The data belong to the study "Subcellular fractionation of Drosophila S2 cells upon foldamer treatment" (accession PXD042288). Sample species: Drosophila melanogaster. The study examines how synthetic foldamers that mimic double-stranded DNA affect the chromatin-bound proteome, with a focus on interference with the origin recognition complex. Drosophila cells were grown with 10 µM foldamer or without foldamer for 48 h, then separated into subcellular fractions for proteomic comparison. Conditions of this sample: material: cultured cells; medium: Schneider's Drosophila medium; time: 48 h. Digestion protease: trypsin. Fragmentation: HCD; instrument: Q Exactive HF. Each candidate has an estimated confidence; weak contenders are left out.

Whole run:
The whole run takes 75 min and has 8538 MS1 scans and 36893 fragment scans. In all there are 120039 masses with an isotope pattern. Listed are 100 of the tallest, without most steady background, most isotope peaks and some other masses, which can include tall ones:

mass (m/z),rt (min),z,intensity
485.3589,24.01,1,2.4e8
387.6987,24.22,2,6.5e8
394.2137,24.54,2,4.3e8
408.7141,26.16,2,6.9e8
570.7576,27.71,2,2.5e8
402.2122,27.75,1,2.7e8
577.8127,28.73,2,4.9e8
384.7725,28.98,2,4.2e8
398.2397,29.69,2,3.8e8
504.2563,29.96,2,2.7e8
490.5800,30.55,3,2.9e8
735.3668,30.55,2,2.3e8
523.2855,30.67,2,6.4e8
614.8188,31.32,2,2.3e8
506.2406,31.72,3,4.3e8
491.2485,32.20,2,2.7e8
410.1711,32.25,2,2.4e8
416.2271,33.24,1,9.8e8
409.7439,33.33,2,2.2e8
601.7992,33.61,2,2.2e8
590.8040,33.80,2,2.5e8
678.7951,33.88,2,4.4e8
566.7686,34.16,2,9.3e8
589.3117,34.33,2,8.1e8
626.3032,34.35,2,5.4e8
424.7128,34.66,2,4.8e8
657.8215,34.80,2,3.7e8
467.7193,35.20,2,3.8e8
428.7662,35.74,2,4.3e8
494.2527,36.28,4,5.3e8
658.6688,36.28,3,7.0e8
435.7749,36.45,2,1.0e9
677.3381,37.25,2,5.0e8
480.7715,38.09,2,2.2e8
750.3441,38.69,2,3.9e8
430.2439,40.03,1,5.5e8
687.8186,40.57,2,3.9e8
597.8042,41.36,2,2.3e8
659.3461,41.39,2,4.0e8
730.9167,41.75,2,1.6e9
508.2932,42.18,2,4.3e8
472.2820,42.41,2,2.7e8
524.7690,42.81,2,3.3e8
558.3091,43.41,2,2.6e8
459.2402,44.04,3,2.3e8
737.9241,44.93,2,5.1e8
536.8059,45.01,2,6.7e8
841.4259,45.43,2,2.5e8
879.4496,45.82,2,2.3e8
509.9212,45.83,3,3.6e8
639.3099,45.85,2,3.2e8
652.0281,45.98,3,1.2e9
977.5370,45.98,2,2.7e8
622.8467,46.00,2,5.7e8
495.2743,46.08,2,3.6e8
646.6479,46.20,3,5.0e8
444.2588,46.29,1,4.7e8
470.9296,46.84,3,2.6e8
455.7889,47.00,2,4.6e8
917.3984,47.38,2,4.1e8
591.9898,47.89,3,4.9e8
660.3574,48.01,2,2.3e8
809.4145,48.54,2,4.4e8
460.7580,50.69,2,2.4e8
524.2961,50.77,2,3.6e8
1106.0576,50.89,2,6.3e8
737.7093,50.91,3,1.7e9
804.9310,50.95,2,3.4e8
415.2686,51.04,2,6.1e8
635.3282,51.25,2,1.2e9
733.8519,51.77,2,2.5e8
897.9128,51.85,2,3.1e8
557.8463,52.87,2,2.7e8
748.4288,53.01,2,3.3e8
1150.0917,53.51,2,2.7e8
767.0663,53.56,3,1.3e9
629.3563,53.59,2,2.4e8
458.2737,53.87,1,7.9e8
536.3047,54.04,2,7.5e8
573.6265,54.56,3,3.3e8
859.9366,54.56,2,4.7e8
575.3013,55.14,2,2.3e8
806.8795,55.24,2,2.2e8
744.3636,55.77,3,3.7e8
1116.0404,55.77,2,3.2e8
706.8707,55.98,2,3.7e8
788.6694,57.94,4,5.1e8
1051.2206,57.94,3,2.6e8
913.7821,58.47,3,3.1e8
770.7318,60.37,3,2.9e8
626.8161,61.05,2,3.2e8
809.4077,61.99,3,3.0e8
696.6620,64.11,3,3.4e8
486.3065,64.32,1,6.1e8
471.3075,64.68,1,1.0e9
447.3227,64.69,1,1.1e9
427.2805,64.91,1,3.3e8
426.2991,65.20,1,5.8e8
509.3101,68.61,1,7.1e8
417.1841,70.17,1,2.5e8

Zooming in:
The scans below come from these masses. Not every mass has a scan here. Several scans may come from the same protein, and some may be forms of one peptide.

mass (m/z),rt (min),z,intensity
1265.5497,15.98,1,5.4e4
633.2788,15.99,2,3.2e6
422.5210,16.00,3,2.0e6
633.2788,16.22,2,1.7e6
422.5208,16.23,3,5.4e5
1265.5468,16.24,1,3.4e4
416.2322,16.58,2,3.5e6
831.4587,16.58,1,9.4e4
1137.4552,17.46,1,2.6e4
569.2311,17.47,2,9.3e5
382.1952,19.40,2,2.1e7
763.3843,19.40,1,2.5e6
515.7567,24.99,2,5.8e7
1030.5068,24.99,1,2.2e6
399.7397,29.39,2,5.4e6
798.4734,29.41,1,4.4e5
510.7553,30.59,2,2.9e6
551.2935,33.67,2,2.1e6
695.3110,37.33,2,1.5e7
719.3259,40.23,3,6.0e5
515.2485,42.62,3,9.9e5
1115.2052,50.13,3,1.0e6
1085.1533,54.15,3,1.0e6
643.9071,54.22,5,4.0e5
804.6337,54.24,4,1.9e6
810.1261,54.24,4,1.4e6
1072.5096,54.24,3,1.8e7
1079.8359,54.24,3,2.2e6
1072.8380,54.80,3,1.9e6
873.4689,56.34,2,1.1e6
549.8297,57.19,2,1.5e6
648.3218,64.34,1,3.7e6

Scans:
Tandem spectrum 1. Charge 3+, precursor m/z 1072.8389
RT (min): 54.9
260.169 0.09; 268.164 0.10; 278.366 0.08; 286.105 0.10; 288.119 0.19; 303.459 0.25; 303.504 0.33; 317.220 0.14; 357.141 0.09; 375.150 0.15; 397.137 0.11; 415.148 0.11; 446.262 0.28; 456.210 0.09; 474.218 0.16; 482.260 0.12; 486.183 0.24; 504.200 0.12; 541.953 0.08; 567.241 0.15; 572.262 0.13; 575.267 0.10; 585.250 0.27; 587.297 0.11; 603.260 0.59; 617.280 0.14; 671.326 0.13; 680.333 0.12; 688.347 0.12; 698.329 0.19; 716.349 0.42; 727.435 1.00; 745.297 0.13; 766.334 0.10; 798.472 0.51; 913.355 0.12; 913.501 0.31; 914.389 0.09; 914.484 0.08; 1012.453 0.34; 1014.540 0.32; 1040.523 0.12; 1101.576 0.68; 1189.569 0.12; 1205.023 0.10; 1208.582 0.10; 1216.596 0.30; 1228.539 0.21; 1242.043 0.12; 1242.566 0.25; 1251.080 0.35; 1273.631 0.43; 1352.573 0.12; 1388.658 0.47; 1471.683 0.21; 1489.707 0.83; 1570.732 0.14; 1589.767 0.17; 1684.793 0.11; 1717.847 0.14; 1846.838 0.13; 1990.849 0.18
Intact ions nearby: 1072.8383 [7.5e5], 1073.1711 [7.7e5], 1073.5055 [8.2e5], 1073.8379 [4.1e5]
Identified fragments: {"268.164": "internal-PAV", "286.105": "b3-H2O", "288.119": "internal-SEA", "317.220": "y3", "375.150": "internal-SSEA", "415.148": "b4-H2O", "446.262": "y4", "482.260": "internal-PAIEA", "486.183": "b5-H2O", "504.200": "b5", "575.267": "a6", "585.250": "b6-H2O", "603.260": "b6", "698.329": "b7-H2O", "716.349": "b7", "727.435": "y7", "798.472": "y8", "913.501": "y9", "1014.540": "y10", "1101.576": "y11", "1208.582": "b12-H2O", "1216.596": "y12", "1242.566": "y25-NH3^2", "1251.080": "y25^2", "1273.631": "y13", "1388.658": "y14", "1471.683": "y15-H2O", "1489.707": "y15", "1846.838": "y18"}
Proposed sequence: ESSEAVLPAVENGSEEVTN(deam)GDSTDAPAIEAVK, secure, 99%
From: Anon1A4 (Df31, O16043)

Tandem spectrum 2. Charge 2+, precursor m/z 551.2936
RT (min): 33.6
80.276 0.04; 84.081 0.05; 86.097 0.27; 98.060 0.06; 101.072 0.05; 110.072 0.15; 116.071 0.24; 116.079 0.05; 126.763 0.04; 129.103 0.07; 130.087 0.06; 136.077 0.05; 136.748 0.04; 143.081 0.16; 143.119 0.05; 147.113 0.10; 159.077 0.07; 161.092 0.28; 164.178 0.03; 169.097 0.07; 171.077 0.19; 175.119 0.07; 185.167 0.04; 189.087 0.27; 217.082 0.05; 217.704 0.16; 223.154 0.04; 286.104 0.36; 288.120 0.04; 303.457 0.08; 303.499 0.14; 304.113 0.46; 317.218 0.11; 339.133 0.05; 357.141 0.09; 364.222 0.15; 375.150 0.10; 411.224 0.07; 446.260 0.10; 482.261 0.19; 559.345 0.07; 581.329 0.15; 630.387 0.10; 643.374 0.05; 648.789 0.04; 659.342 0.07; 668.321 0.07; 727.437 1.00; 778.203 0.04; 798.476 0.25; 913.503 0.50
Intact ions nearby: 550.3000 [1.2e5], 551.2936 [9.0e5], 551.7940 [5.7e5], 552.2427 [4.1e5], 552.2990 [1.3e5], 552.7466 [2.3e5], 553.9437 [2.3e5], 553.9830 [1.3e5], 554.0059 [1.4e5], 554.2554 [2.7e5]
Against scan 1, this peptide measures about 2114.92 Da lighter. Shared peaks include that scan's y3, y4, y7, y8 and y9.
Identified fragments: {"84.081": "immonium K-NH3", "86.097": "immonium L/I", "129.103": "y1-H2O", "130.087": "y1-NH3", "147.113": "y1", "161.092": "a2", "169.097": "internal-AP", "171.077": "b2-H2O", "189.087": "b2", "217.082": "internal-TD", "286.104": "b3-H2O", "288.120": "internal-TDA", "304.113": "b3", "317.218": "y3", "357.141": "b4-H2O", "364.222": "y7^2", "375.150": "b4", "411.224": "internal-PAIE", "446.260": "y4", "482.261": "internal-PAIEA", "559.345": "y5", "581.329": "internal-PAIEAV", "630.387": "y6", "727.437": "y7", "798.476": "y8", "913.503": "y9"}
Proposed sequence: STDAPAIEAVK, secure, 99%
From: Anon1A4 (Df31, O16043)

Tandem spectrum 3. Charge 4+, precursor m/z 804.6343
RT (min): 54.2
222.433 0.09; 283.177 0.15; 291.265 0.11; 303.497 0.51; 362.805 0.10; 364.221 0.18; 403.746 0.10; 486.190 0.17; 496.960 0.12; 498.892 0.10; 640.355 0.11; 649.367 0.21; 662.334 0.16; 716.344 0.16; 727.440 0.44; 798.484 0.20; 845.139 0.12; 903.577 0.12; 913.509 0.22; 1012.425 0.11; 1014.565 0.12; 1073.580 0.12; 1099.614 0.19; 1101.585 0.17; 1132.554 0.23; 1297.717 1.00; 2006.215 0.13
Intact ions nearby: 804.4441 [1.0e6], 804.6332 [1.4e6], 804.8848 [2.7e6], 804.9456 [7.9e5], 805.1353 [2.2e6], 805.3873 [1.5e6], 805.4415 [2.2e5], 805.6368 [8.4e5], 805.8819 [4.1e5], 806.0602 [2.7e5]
Against scan 1, this peptide measures about 0.99 Da lighter. The peaks in common include scan 1's b7, y7, y8, y9 and y11.
Identified fragments: {"364.221": "y7^2", "486.190": "b5-H2O", "716.344": "b7", "727.440": "y7", "798.484": "y8", "913.509": "y9", "1014.565": "y10", "1101.585": "y11"}
Proposed sequence: ESSEAVLPAVENGSEEVTNGDSTDAPAIEAVK, uncertain, 60%
From: Anon1A4 (Df31, O16043), if the peptide is right

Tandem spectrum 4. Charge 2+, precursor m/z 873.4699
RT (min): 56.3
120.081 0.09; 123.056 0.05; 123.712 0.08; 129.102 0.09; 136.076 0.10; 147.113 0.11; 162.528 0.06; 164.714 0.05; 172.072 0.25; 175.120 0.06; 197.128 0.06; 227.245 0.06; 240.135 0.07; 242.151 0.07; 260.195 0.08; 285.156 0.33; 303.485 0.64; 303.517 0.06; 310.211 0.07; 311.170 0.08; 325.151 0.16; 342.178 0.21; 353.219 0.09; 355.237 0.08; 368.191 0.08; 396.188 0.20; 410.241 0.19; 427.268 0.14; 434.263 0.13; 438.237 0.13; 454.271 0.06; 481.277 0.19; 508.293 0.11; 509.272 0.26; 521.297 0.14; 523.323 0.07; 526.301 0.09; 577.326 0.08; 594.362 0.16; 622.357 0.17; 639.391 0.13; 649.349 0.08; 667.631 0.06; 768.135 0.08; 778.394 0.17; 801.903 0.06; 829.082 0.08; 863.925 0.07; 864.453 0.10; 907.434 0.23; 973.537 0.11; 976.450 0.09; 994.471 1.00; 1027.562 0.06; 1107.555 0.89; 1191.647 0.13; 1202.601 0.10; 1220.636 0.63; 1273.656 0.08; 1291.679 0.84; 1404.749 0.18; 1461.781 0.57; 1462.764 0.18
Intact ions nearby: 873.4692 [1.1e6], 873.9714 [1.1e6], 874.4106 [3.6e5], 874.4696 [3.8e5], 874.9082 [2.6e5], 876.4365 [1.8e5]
Identified fragments: {"129.102": "y1-H2O", "147.113": "y1", "172.072": "b2", "242.151": "internal-GLA", "260.195": "y2", "285.156": "b3", "325.151": "b4-NH3", "342.178": "b4", "355.237": "internal-LGLA", "434.263": "y4", "438.237": "b5-NH3", "508.293": "b6-H2O", "509.272": "b6-NH3", "521.297": "y5", "526.301": "b6", "622.357": "b7-NH3", "639.391": "b7", "649.349": "y6", "778.394": "y7", "864.453": "prec-H2O^2", "907.434": "y8", "976.450": "y9-H2O", "994.471": "y9", "1107.555": "y10", "1220.636": "y11", "1273.656": "y12-H2O", "1291.679": "y12", "1404.749": "y13", "1461.781": "y14"}
Proposed sequence: NGLGLALLSEEQSSSLK, secure, 99%
From: Zinc finger protein-like 1 homolog (CG5382, Q9VD26)

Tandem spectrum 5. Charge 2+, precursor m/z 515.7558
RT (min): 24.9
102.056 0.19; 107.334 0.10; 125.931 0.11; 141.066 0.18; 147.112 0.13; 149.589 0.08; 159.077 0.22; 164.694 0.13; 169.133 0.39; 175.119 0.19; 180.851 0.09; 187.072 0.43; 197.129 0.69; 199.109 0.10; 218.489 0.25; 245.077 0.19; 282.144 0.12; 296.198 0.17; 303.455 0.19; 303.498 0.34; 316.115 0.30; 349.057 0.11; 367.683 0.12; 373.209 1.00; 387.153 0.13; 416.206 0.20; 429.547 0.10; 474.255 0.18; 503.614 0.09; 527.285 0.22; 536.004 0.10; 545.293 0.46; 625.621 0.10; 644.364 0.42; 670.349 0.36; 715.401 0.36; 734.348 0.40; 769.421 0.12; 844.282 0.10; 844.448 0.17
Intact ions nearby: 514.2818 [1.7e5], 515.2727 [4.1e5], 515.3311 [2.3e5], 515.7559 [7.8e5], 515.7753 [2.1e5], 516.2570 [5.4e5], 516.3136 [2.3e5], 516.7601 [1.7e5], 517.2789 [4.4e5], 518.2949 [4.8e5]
Identified fragments: {"102.056": "immonium E", "147.112": "y1", "159.077": "a2", "187.072": "b2", "199.109": "internal-TP", "245.077": "internal-DE", "316.115": "b3", "373.209": "y3", "387.153": "b4", "474.255": "y4", "527.285": "y5-H2O", "545.293": "y5", "644.364": "y6", "715.401": "y7", "844.448": "y8"}
Proposed sequence: ADEAVATPEK, secure, 99%
From: Anon1A4 (Df31, O16043)

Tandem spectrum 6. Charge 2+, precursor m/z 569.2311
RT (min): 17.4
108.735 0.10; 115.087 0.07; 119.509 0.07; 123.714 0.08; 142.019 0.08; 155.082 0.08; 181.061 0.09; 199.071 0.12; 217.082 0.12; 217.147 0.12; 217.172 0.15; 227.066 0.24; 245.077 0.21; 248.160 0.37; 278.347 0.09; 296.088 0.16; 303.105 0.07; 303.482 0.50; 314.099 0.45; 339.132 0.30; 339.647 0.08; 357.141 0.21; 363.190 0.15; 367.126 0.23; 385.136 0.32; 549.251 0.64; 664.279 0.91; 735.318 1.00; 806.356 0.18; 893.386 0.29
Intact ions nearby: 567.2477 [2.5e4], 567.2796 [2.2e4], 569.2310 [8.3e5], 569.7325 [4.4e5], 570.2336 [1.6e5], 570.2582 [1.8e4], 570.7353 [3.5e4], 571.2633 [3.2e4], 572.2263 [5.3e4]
Identified fragments: {"217.082": "a2", "227.066": "b2-H2O", "245.077": "b2", "248.160": "y2", "314.099": "b3-H2O", "363.190": "y3", "385.136": "b4-H2O", "549.251": "y5", "664.279": "y6", "735.318": "y7", "806.356": "y8", "893.386": "y9"}
Proposed sequence: EDSAADGEDTK, secure, 99%
From: Anon1A4 (Df31, O16043)

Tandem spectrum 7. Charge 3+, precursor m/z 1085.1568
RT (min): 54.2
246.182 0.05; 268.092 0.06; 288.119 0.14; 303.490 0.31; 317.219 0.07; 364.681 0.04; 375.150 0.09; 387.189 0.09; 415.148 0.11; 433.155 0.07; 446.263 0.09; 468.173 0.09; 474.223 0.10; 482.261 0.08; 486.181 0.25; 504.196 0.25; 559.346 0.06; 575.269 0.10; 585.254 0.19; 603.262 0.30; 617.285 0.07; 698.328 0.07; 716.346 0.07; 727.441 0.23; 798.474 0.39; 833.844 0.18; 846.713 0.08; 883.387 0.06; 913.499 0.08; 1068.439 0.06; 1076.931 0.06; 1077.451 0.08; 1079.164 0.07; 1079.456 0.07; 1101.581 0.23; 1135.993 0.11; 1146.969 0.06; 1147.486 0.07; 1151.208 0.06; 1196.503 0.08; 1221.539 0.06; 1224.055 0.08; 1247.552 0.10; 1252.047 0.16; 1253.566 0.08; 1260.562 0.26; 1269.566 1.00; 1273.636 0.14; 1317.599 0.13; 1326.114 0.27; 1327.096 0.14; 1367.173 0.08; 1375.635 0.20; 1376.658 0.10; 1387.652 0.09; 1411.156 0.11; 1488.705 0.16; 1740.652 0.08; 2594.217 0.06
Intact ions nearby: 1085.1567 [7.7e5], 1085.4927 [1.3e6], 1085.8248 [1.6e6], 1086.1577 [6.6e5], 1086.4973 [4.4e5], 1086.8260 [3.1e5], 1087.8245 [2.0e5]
Relative to scan 1, the neutral mass is about 36.95 Da heavier. Recurring here: that scan's b7, y3, y4, y7, y8, y9, y11 and y13. Moved by the same mass, divided by the ion's charge: scan 1's y25^2 to 1269.566.
Identified fragments: {"246.182": "y2", "288.119": "internal-SEA", "317.219": "y3", "375.150": "internal-SSEA", "387.189": "internal-SEAV", "415.148": "b4-H2O", "433.155": "b4", "446.263": "y4", "482.261": "internal-PAIEA", "486.181": "b5-H2O", "504.196": "b5", "559.346": "y5", "575.269": "a6", "585.254": "b6-H2O", "603.262": "b6", "698.328": "b7-H2O", "716.346": "b7", "727.441": "y7", "798.474": "y8", "913.499": "y9", "1079.164": "prec-H2O^3", "1101.581": "y11", "1135.993": "y22^2", "1260.562": "y25-H2O^2", "1269.566": "y25^2", "1273.636": "y13", "1317.599": "y26-NH3^2", "1326.114": "y26^2", "1375.635": "y27^2", "1387.652": "y14", "1411.156": "y28^2", "1488.705": "y15"}
Proposed sequence: ESSEAVLPAVENGSEEVTNGDSTDAPAIEAVK with a calcium ion in place of two protons (+37.947 Da); the site is not settled, probable, 90%
From: Anon1A4 (Df31, O16043)

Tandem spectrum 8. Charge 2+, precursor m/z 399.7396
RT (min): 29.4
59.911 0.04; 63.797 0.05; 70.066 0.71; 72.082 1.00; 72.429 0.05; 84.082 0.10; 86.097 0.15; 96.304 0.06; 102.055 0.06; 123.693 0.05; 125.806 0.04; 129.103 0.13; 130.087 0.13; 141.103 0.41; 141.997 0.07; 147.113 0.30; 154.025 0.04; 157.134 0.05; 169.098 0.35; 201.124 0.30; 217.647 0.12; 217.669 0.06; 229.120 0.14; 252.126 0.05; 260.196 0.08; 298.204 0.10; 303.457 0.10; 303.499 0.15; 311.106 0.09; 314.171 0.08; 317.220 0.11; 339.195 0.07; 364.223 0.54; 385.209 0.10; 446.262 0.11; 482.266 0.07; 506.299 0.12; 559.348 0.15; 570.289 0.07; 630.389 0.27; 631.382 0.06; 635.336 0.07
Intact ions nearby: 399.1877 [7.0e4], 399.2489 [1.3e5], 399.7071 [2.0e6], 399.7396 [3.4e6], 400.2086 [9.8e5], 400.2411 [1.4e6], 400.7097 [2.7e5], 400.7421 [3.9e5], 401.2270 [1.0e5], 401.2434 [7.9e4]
Relative to scan 2, the neutral mass is about 303.11 Da lighter. Recurring here: scan 2's y1, y3, y4, y5, y6 and y7^2.
Identified fragments: {"70.066": "immonium P", "72.082": "immonium V", "84.082": "immonium K-NH3", "86.097": "immonium L/I", "102.055": "immonium E", "129.103": "y1-H2O", "130.087": "y1-NH3", "141.103": "a2", "147.113": "y1", "169.098": "b2", "314.171": "internal-AIE", "317.220": "y3", "364.223": "y7^2", "385.209": "internal-AIEA", "446.262": "y4", "482.266": "b5", "559.348": "y5", "630.389": "y6"}
Proposed sequence: APAIEAVK, secure, 99%
From: Anon1A4 (Df31, O16043)

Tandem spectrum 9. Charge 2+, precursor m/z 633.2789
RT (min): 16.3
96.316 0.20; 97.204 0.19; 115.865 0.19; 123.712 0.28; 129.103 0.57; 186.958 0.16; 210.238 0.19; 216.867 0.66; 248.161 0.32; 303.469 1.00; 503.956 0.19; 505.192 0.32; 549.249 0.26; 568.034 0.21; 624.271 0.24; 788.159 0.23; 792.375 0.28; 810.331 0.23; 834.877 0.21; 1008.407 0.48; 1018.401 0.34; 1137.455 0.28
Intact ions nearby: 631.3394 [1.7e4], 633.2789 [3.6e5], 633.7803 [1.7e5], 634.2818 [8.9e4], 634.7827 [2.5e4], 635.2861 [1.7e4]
Identified fragments: {"129.103": "y1-H2O", "248.161": "y2", "549.249": "y5", "624.271": "prec-H2O^2", "1008.407": "y10", "1018.401": "b10", "1137.455": "y11"}
Proposed sequence: KEDSAADGEDTK, probable, 90%
From: Anon1A4 (Df31, O16043)

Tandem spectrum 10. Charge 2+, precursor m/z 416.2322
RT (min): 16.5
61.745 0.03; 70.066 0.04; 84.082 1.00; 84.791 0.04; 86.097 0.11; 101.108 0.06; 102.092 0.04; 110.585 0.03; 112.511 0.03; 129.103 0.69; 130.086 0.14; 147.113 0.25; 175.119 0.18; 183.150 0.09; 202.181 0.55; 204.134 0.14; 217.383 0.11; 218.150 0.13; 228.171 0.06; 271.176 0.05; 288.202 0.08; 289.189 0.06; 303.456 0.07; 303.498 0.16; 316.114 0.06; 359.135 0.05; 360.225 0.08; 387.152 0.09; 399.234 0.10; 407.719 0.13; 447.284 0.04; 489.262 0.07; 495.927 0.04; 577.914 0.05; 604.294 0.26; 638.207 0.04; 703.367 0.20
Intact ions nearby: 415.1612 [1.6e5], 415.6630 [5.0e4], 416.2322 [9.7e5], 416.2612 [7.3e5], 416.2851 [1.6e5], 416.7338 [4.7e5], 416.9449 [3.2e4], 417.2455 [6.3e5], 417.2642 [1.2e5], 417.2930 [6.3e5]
Identified fragments: {"84.082": "immonium K-NH3", "101.108": "a1", "129.103": "y1-H2O", "130.086": "y1-NH3", "147.113": "y1", "218.150": "y2", "228.171": "b2", "271.176": "y3-H2O", "289.189": "y3", "316.114": "internal-DEA", "360.225": "y4", "387.152": "internal-DEAA", "407.719": "prec-NH3^2", "489.262": "y5", "604.294": "y6", "703.367": "y7"}
Proposed sequence: KVDEAAAK, secure, 99%
From: Anon1A4 (Df31, O16043)

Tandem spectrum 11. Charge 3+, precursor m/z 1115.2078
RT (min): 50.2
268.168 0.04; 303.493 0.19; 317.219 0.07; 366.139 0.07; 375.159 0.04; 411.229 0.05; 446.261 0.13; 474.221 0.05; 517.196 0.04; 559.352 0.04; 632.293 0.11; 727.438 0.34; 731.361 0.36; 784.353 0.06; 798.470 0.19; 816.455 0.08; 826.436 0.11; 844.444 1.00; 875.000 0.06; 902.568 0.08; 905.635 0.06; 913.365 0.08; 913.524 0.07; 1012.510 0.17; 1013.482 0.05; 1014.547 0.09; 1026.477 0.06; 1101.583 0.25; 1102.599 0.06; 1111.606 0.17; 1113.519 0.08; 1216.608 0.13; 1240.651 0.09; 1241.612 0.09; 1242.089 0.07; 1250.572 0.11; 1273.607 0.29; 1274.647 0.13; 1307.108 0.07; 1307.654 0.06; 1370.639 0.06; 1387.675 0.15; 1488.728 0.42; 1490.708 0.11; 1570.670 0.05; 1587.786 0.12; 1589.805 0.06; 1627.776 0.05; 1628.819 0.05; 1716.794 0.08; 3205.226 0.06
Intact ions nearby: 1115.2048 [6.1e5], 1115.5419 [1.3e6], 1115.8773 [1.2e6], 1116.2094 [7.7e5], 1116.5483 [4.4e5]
Compared with scan 2, the neutral mass is about 2242.03 Da heavier. Recurring here: that scan's y3, y4, y5, y7 and y8.
Identified fragments: {"268.168": "internal-PAV", "317.219": "y3", "446.261": "y4", "559.352": "y5", "632.293": "b6", "727.438": "y7", "731.361": "b7", "798.470": "y8", "816.455": "a8", "826.436": "b8-H2O", "844.444": "b8", "1014.547": "y10", "1101.583": "y11", "1111.606": "b11", "1113.519": "b22-NH3^2", "1216.608": "y12", "1240.651": "b12", "1242.089": "y25-NH3^2", "1250.572": "y25^2", "1273.607": "y13", "1307.108": "y26^2", "1370.639": "y14-NH3", "1387.675": "y14", "1488.728": "y15", "1587.786": "y16", "1627.776": "b16", "1716.794": "y17"}
Proposed sequence: KESSEAVLPAVENGSEEVTNGDSTDAPAIEAVK, secure, 99%
From: Anon1A4 (Df31, O16043)

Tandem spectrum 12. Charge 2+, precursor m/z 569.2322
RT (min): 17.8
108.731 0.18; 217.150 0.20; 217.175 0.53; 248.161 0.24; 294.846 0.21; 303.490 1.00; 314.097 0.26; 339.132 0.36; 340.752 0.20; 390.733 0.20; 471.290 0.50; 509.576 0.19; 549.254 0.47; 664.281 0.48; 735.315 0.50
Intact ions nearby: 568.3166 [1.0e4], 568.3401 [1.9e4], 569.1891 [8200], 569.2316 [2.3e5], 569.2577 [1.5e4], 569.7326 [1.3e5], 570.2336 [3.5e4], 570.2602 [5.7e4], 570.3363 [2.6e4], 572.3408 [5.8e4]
Same precursor as scan 6 and at about the same time. The peaks in common include that scan's y2, y5, y6 and y7.
Identified fragments: {"248.161": "y2", "314.097": "b3-H2O", "549.254": "y5", "664.281": "y6", "735.315": "y7"}
Proposed sequence: EDSAADGEDTK, probable, 90%
From: Anon1A4 (Df31, O16043)

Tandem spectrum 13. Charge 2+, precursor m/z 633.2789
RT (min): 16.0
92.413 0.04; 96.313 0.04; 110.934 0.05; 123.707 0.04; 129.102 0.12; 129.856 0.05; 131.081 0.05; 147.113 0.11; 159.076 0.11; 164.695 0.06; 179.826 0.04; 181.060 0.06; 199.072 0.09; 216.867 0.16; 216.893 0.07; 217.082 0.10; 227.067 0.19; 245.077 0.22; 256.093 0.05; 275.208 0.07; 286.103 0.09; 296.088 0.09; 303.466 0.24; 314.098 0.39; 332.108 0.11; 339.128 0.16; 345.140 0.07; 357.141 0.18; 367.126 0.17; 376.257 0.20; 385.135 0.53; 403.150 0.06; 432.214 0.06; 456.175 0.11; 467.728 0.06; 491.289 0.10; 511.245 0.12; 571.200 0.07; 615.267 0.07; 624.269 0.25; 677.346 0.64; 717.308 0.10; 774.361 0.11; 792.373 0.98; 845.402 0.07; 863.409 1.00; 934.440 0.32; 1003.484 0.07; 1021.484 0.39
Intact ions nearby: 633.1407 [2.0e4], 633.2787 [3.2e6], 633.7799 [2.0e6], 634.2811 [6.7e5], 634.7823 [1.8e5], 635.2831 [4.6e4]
Against scan 12, this peptide measures about 128.09 Da heavier. Shifted by that mass: that scan's y2 to 376.257 (y3 here), y5 to 677.346 (y6 here), y6 to 792.373 (y7 here), y7 to 863.409 (y8 here).
Identified fragments: {"129.102": "y1-H2O", "131.081": "internal-SA-CO", "147.113": "y1", "159.076": "internal-SA", "217.082": "a2", "227.067": "b2-H2O", "245.077": "b2", "275.208": "y2", "314.098": "b3-H2O", "332.108": "b3", "345.140": "internal-DSAA", "376.257": "y3", "385.135": "b4-H2O", "403.150": "b4", "432.214": "y8^2", "456.175": "b5-H2O", "467.728": "y9^2", "491.289": "y4", "511.245": "y10^2", "571.200": "b6-H2O", "624.269": "prec-H2O^2", "677.346": "y6", "774.361": "y7-H2O", "792.373": "y7", "845.402": "y8-H2O", "863.409": "y8", "934.440": "y9", "1003.484": "y10-H2O", "1021.484": "y10"}
Proposed sequence: EDSAADGEDTKK, secure, 99%
From: Anon1A4 (Df31, O16043)

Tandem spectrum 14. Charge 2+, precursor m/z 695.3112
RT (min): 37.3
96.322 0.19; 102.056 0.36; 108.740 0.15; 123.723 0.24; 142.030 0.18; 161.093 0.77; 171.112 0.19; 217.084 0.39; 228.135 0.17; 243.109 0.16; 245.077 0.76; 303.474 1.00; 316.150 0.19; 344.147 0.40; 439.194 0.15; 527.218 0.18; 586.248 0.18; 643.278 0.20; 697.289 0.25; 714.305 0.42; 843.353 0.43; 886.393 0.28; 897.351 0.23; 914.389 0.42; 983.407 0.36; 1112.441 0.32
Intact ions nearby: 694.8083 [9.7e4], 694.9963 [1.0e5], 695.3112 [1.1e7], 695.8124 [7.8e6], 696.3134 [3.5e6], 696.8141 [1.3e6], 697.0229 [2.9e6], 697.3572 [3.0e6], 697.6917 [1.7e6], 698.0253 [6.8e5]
Identified fragments: {"102.056": "immonium E", "161.093": "y2", "171.112": "internal-VA", "217.084": "a2", "228.135": "internal-VQ", "243.109": "internal-QN", "245.077": "b2", "316.150": "a3", "344.147": "b3", "586.248": "b5", "643.278": "b6", "697.289": "b7-NH3", "714.305": "b7", "843.353": "b8", "886.393": "a9", "897.351": "b9-NH3", "914.389": "b9", "983.407": "b10-H2O", "1112.441": "b11-H2O"}
Proposed sequence: DEVQNGAEASEVAA, secure, 99%
From: Anon1A4 (Df31, O16043)

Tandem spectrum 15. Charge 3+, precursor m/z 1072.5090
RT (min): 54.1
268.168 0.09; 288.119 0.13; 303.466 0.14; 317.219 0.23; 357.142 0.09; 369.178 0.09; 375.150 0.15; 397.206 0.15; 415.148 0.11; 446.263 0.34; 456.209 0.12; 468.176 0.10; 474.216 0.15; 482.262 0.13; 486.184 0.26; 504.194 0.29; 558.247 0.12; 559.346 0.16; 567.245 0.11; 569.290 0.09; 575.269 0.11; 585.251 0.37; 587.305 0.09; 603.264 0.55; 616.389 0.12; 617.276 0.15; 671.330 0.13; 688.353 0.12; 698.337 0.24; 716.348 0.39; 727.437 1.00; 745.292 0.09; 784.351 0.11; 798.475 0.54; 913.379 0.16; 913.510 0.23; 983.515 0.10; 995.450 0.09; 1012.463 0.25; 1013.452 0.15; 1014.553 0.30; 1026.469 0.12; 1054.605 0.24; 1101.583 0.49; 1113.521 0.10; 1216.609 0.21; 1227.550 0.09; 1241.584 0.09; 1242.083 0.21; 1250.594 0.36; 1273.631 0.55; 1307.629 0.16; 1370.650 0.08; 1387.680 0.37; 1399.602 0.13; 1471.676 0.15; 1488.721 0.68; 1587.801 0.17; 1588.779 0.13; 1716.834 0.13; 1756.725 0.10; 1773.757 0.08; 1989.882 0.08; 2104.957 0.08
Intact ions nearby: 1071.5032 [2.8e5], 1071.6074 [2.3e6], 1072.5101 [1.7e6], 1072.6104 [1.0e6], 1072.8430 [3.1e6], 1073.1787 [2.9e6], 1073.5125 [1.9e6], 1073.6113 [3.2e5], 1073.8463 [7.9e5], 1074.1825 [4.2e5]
Compared with scan 1, this peptide measures about 0.99 Da lighter. Shared peaks include that scan's y4, y7, y8, y9, y10, y11, y12 and y13. Shifted by that mass, divided by the ion's charge: that scan's y14 to 1387.680, y15 to 1488.721, y25^2 to 1250.594.
Identified fragments: {"268.168": "internal-PAV", "288.119": "internal-SEA", "317.219": "y3", "375.150": "internal-SSEA", "397.206": "internal-PAVE", "415.148": "b4-H2O", "446.263": "y4", "482.262": "internal-PAIEA", "486.184": "b5-H2O", "504.194": "b5", "559.346": "y5", "575.269": "a6", "585.251": "b6-H2O", "603.264": "b6", "688.353": "a7", "698.337": "b7-H2O", "716.348": "b7", "727.437": "y7", "798.475": "y8", "913.510": "y9", "983.515": "b10", "1014.553": "y10", "1101.583": "y11", "1216.609": "y12", "1241.584": "y25-H2O^2", "1242.083": "y25-NH3^2", "1250.594": "y25^2", "1273.631": "y13", "1370.650": "b14", "1387.680": "y14", "1488.721": "y15", "1587.801": "y16", "1716.834": "y17"}
Proposed sequence: ESSEAVLPAVENGSEEVTNGDSTDAPAIEAVK, secure, 99%
From: Anon1A4 (Df31, O16043)

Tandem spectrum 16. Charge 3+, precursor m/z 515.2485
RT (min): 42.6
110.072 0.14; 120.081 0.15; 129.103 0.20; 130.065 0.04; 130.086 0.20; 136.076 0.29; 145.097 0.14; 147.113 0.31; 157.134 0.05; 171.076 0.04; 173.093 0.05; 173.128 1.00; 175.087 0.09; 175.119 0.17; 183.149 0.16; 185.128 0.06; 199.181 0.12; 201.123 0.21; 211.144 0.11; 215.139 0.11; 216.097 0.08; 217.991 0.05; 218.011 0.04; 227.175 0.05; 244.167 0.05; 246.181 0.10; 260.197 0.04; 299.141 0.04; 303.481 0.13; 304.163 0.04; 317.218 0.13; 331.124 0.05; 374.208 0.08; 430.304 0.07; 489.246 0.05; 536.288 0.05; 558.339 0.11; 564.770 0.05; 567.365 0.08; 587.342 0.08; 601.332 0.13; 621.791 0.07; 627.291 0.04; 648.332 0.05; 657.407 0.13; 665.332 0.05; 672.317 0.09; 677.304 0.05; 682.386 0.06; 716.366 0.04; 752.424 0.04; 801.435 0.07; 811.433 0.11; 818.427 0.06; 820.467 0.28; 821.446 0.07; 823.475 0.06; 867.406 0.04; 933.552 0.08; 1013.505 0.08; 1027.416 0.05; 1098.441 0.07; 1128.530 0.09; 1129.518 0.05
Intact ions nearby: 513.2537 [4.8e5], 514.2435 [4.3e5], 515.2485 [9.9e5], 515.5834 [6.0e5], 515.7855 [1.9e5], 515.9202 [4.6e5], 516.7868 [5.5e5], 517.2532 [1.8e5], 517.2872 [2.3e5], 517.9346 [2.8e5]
Identified fragments: nothing assigned
Proposed sequence: no reliable match

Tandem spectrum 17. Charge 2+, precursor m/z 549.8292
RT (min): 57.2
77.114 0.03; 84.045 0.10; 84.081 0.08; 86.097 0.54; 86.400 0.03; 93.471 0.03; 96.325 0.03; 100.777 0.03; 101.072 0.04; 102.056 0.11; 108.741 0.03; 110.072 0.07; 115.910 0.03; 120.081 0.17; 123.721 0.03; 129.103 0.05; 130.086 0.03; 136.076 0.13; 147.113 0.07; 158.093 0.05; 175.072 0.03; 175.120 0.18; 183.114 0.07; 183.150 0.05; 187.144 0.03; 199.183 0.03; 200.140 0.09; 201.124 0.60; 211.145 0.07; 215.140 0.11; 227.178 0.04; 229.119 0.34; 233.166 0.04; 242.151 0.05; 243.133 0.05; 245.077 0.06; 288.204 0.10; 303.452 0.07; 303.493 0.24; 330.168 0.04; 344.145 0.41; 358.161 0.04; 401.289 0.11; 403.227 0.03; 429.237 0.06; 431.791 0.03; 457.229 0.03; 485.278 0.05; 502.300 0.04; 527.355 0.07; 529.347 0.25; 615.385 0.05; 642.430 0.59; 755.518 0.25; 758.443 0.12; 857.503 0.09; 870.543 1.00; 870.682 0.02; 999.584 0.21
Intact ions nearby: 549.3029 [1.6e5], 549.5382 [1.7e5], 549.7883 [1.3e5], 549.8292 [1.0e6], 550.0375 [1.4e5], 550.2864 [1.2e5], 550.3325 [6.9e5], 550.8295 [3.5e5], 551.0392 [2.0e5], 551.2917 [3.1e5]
Identified fragments: {"84.045": "immonium E-H2O", "86.097": "immonium L/I", "101.072": "immonium Q", "102.056": "immonium E", "158.093": "y1-NH3", "175.120": "y1", "199.183": "internal-IL-CO", "201.124": "a2", "227.178": "internal-IL", "229.119": "b2", "242.151": "internal-LQ", "245.077": "internal-ED", "288.204": "y2", "344.145": "b3", "358.161": "internal-EDI", "401.289": "y3", "429.237": "a4", "457.229": "b4", "529.347": "y4", "642.430": "y5", "755.518": "y6", "870.543": "y7", "999.584": "y8"}
Proposed sequence: VEDILQIIR, secure, 99%
From: RNA helicase (mahe, Q9W3M7)

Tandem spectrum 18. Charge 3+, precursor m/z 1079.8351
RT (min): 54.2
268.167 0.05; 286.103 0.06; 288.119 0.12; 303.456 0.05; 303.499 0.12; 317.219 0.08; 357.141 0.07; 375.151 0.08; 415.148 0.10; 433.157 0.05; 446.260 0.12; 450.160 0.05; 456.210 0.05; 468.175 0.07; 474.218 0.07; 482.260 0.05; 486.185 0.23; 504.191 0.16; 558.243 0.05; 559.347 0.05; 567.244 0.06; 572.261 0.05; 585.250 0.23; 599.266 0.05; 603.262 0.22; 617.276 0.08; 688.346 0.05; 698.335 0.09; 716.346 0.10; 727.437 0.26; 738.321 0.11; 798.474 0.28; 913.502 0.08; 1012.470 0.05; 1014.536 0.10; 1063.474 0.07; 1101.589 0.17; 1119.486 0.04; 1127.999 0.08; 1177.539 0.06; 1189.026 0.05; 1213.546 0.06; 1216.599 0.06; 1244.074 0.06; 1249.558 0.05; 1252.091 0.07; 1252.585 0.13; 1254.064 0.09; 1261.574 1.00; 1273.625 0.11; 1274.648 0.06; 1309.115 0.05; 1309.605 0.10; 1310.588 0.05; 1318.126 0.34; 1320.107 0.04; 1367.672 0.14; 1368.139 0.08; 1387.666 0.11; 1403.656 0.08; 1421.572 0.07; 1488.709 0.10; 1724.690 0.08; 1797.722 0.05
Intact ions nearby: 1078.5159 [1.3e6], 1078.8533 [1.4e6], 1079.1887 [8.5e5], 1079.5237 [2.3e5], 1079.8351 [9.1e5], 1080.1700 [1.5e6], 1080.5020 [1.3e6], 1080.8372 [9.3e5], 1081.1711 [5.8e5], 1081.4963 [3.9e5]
Relative to scan 15, the neutral mass is about 21.98 Da heavier. Shared peaks include that scan's y8, y9, y10, y11, y12, y13, y14 and y15. Moved by the same mass, divided by the ion's charge: scan 15's y25^2 to 1261.574.
Identified fragments: {"268.167": "internal-PAV", "286.103": "b3-H2O", "288.119": "internal-SEA", "317.219": "y3", "375.151": "internal-SSEA", "415.148": "b4-H2O", "433.157": "b4", "446.260": "y4", "482.260": "internal-PAIEA", "486.185": "b5-H2O", "504.191": "b5", "559.347": "y5", "585.250": "b6-H2O", "603.262": "b6", "698.335": "b7-H2O", "716.346": "b7", "727.437": "y7", "798.474": "y8", "913.502": "y9", "1014.536": "y10", "1063.474": "y21^2", "1101.589": "y11", "1119.486": "y22-NH3^2", "1127.999": "y22^2", "1177.539": "y23^2", "1216.599": "y12", "1252.585": "y25-H2O^2", "1261.574": "y25^2", "1273.625": "y13", "1309.115": "y26-H2O^2", "1309.605": "y26-NH3^2", "1318.126": "y26^2", "1367.672": "y27^2", "1387.666": "y14", "1488.709": "y15"}
Proposed sequence: ESSEAVLPAVENGSEEVTNGDSTDAPAIEAVK with a sodium ion in place of a proton (+21.982 Da); the site is not settled, probable, 90%
From: Anon1A4 (Df31, O16043)

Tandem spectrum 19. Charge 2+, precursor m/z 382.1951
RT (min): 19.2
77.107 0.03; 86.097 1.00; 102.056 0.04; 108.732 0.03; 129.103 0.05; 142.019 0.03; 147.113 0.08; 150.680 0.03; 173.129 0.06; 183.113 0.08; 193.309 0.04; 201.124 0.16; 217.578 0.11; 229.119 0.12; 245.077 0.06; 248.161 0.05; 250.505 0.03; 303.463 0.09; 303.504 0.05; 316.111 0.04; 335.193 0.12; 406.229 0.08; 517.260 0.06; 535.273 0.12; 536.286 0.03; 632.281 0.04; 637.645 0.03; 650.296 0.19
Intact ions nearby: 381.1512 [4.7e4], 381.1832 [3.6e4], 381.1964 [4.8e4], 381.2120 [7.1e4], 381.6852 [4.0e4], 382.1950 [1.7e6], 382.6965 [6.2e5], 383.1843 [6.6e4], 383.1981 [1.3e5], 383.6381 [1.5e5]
Identified fragments: {"86.097": "immonium L/I", "102.056": "immonium E", "129.103": "y1-H2O", "147.113": "y1", "201.124": "a2", "229.119": "b2", "245.077": "internal-DE", "248.161": "y2", "335.193": "y3", "406.229": "y4", "517.260": "y5-H2O", "535.273": "y5", "650.296": "y6"}
Proposed sequence: LDEASTK, secure, 99%
From: Anon1A4 (Df31, O16043)

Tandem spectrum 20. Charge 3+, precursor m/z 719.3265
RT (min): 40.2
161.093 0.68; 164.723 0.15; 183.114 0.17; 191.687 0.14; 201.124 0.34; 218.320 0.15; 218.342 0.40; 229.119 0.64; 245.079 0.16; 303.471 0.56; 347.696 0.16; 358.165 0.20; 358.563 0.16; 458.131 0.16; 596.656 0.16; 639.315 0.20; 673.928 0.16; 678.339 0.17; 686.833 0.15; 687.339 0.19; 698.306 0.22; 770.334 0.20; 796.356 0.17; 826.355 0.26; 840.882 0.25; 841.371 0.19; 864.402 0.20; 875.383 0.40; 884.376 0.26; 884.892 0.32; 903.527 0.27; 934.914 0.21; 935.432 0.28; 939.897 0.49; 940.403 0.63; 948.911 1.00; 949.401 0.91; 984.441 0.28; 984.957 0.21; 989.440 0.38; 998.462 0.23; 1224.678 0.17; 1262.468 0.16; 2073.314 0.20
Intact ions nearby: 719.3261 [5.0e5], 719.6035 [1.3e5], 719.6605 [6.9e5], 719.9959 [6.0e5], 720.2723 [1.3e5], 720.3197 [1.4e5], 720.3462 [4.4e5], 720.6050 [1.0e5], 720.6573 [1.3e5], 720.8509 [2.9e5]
Identified fragments: {"161.093": "y2", "201.124": "a2", "229.119": "b2", "245.079": "internal-DE", "358.165": "b3", "698.306": "y7", "770.334": "y15^2", "796.356": "b15-H2O^2", "826.355": "y9", "840.882": "b16^2", "864.402": "y17^2", "875.383": "b17-H2O^2", "884.376": "b17^2", "939.897": "b18-H2O^2", "940.403": "y10", "948.911": "b18^2", "989.440": "b9"}
Proposed sequence: LDEASTKDEVQNGAEASEVAA with a sodium ion in place of a proton (+21.982 Da) (unlocalised), probable, 90%
From: Anon1A4 (Df31, O16043)

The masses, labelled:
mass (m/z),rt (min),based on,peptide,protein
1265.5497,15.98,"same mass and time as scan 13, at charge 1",EDSAADGEDTKK,Df31
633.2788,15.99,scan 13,EDSAADGEDTKK,Df31
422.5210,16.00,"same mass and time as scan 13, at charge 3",EDSAADGEDTKK,Df31
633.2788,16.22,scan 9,KEDSAADGEDTK,Df31
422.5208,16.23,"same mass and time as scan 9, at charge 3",KEDSAADGEDTK,Df31
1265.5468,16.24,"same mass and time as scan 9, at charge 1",KEDSAADGEDTK,Df31
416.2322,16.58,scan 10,KVDEAAAK,Df31
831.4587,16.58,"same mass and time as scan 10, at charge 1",KVDEAAAK,Df31
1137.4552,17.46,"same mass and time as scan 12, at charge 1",EDSAADGEDTK,Df31
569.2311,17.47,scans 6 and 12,EDSAADGEDTK,Df31
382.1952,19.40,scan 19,LDEASTK,Df31
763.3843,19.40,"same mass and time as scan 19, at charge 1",LDEASTK,Df31
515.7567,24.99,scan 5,ADEAVATPEK,Df31
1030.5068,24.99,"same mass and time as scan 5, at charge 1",ADEAVATPEK,Df31
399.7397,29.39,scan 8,APAIEAVK,Df31
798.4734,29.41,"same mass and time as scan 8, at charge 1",APAIEAVK,Df31
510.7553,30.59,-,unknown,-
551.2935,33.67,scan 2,STDAPAIEAVK,Df31
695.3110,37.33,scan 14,DEVQNGAEASEVAA,Df31
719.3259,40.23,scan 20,LDEASTKDEVQNGAEASEVAA + a sodium ion in place of a proton (+21.982 Da) (site open),Df31
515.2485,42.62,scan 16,unknown,-
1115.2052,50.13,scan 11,KESSEAVLPAVENGSEEVTNGDSTDAPAIEAVK,Df31
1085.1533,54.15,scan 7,"ESSEAVLPAVENGSEEVTNGDSTDAPAIEAVK, carrying a calcium ion in place of two protons (+37.947 Da) at an undetermined site",Df31
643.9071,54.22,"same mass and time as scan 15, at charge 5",ESSEAVLPAVENGSEEVTNGDSTDAPAIEAVK,Df31
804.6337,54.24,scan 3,ESSEAVLPAVENGSEEVTNGDSTDAPAIEAVK (uncertain),"Df31, if the peptide is right"
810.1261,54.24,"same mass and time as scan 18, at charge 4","ESSEAVLPAVENGSEEVTNGDSTDAPAIEAVK plus a sodium ion in place of a proton (+21.982 Da), site not determined",Df31
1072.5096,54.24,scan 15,ESSEAVLPAVENGSEEVTNGDSTDAPAIEAVK,Df31
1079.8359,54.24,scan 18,ESSEAVLPAVENGSEEVTNGDSTDAPAIEAVK with a sodium ion in place of a proton (+21.982 Da); the site is not settled,Df31
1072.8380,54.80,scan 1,ESSEAVLPAVENGSEEVTN(deam)GDSTDAPAIEAVK,Df31
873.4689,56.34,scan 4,NGLGLALLSEEQSSSLK,CG5382
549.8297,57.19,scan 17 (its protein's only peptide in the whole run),VEDILQIIR,mahe (rests on one peptide)
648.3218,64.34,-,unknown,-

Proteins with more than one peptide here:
- Scans 1, 2, 5, 6, 7, 8, 9, 10, 11, 12, 13, 14, 15, 18, 19 and 20: 12 peptides of Anon1A4 (Df31, O16043). These scans cover residues 96-140, 142-159 and 163-183 of its 183 residues. Scan 3 may belong here too.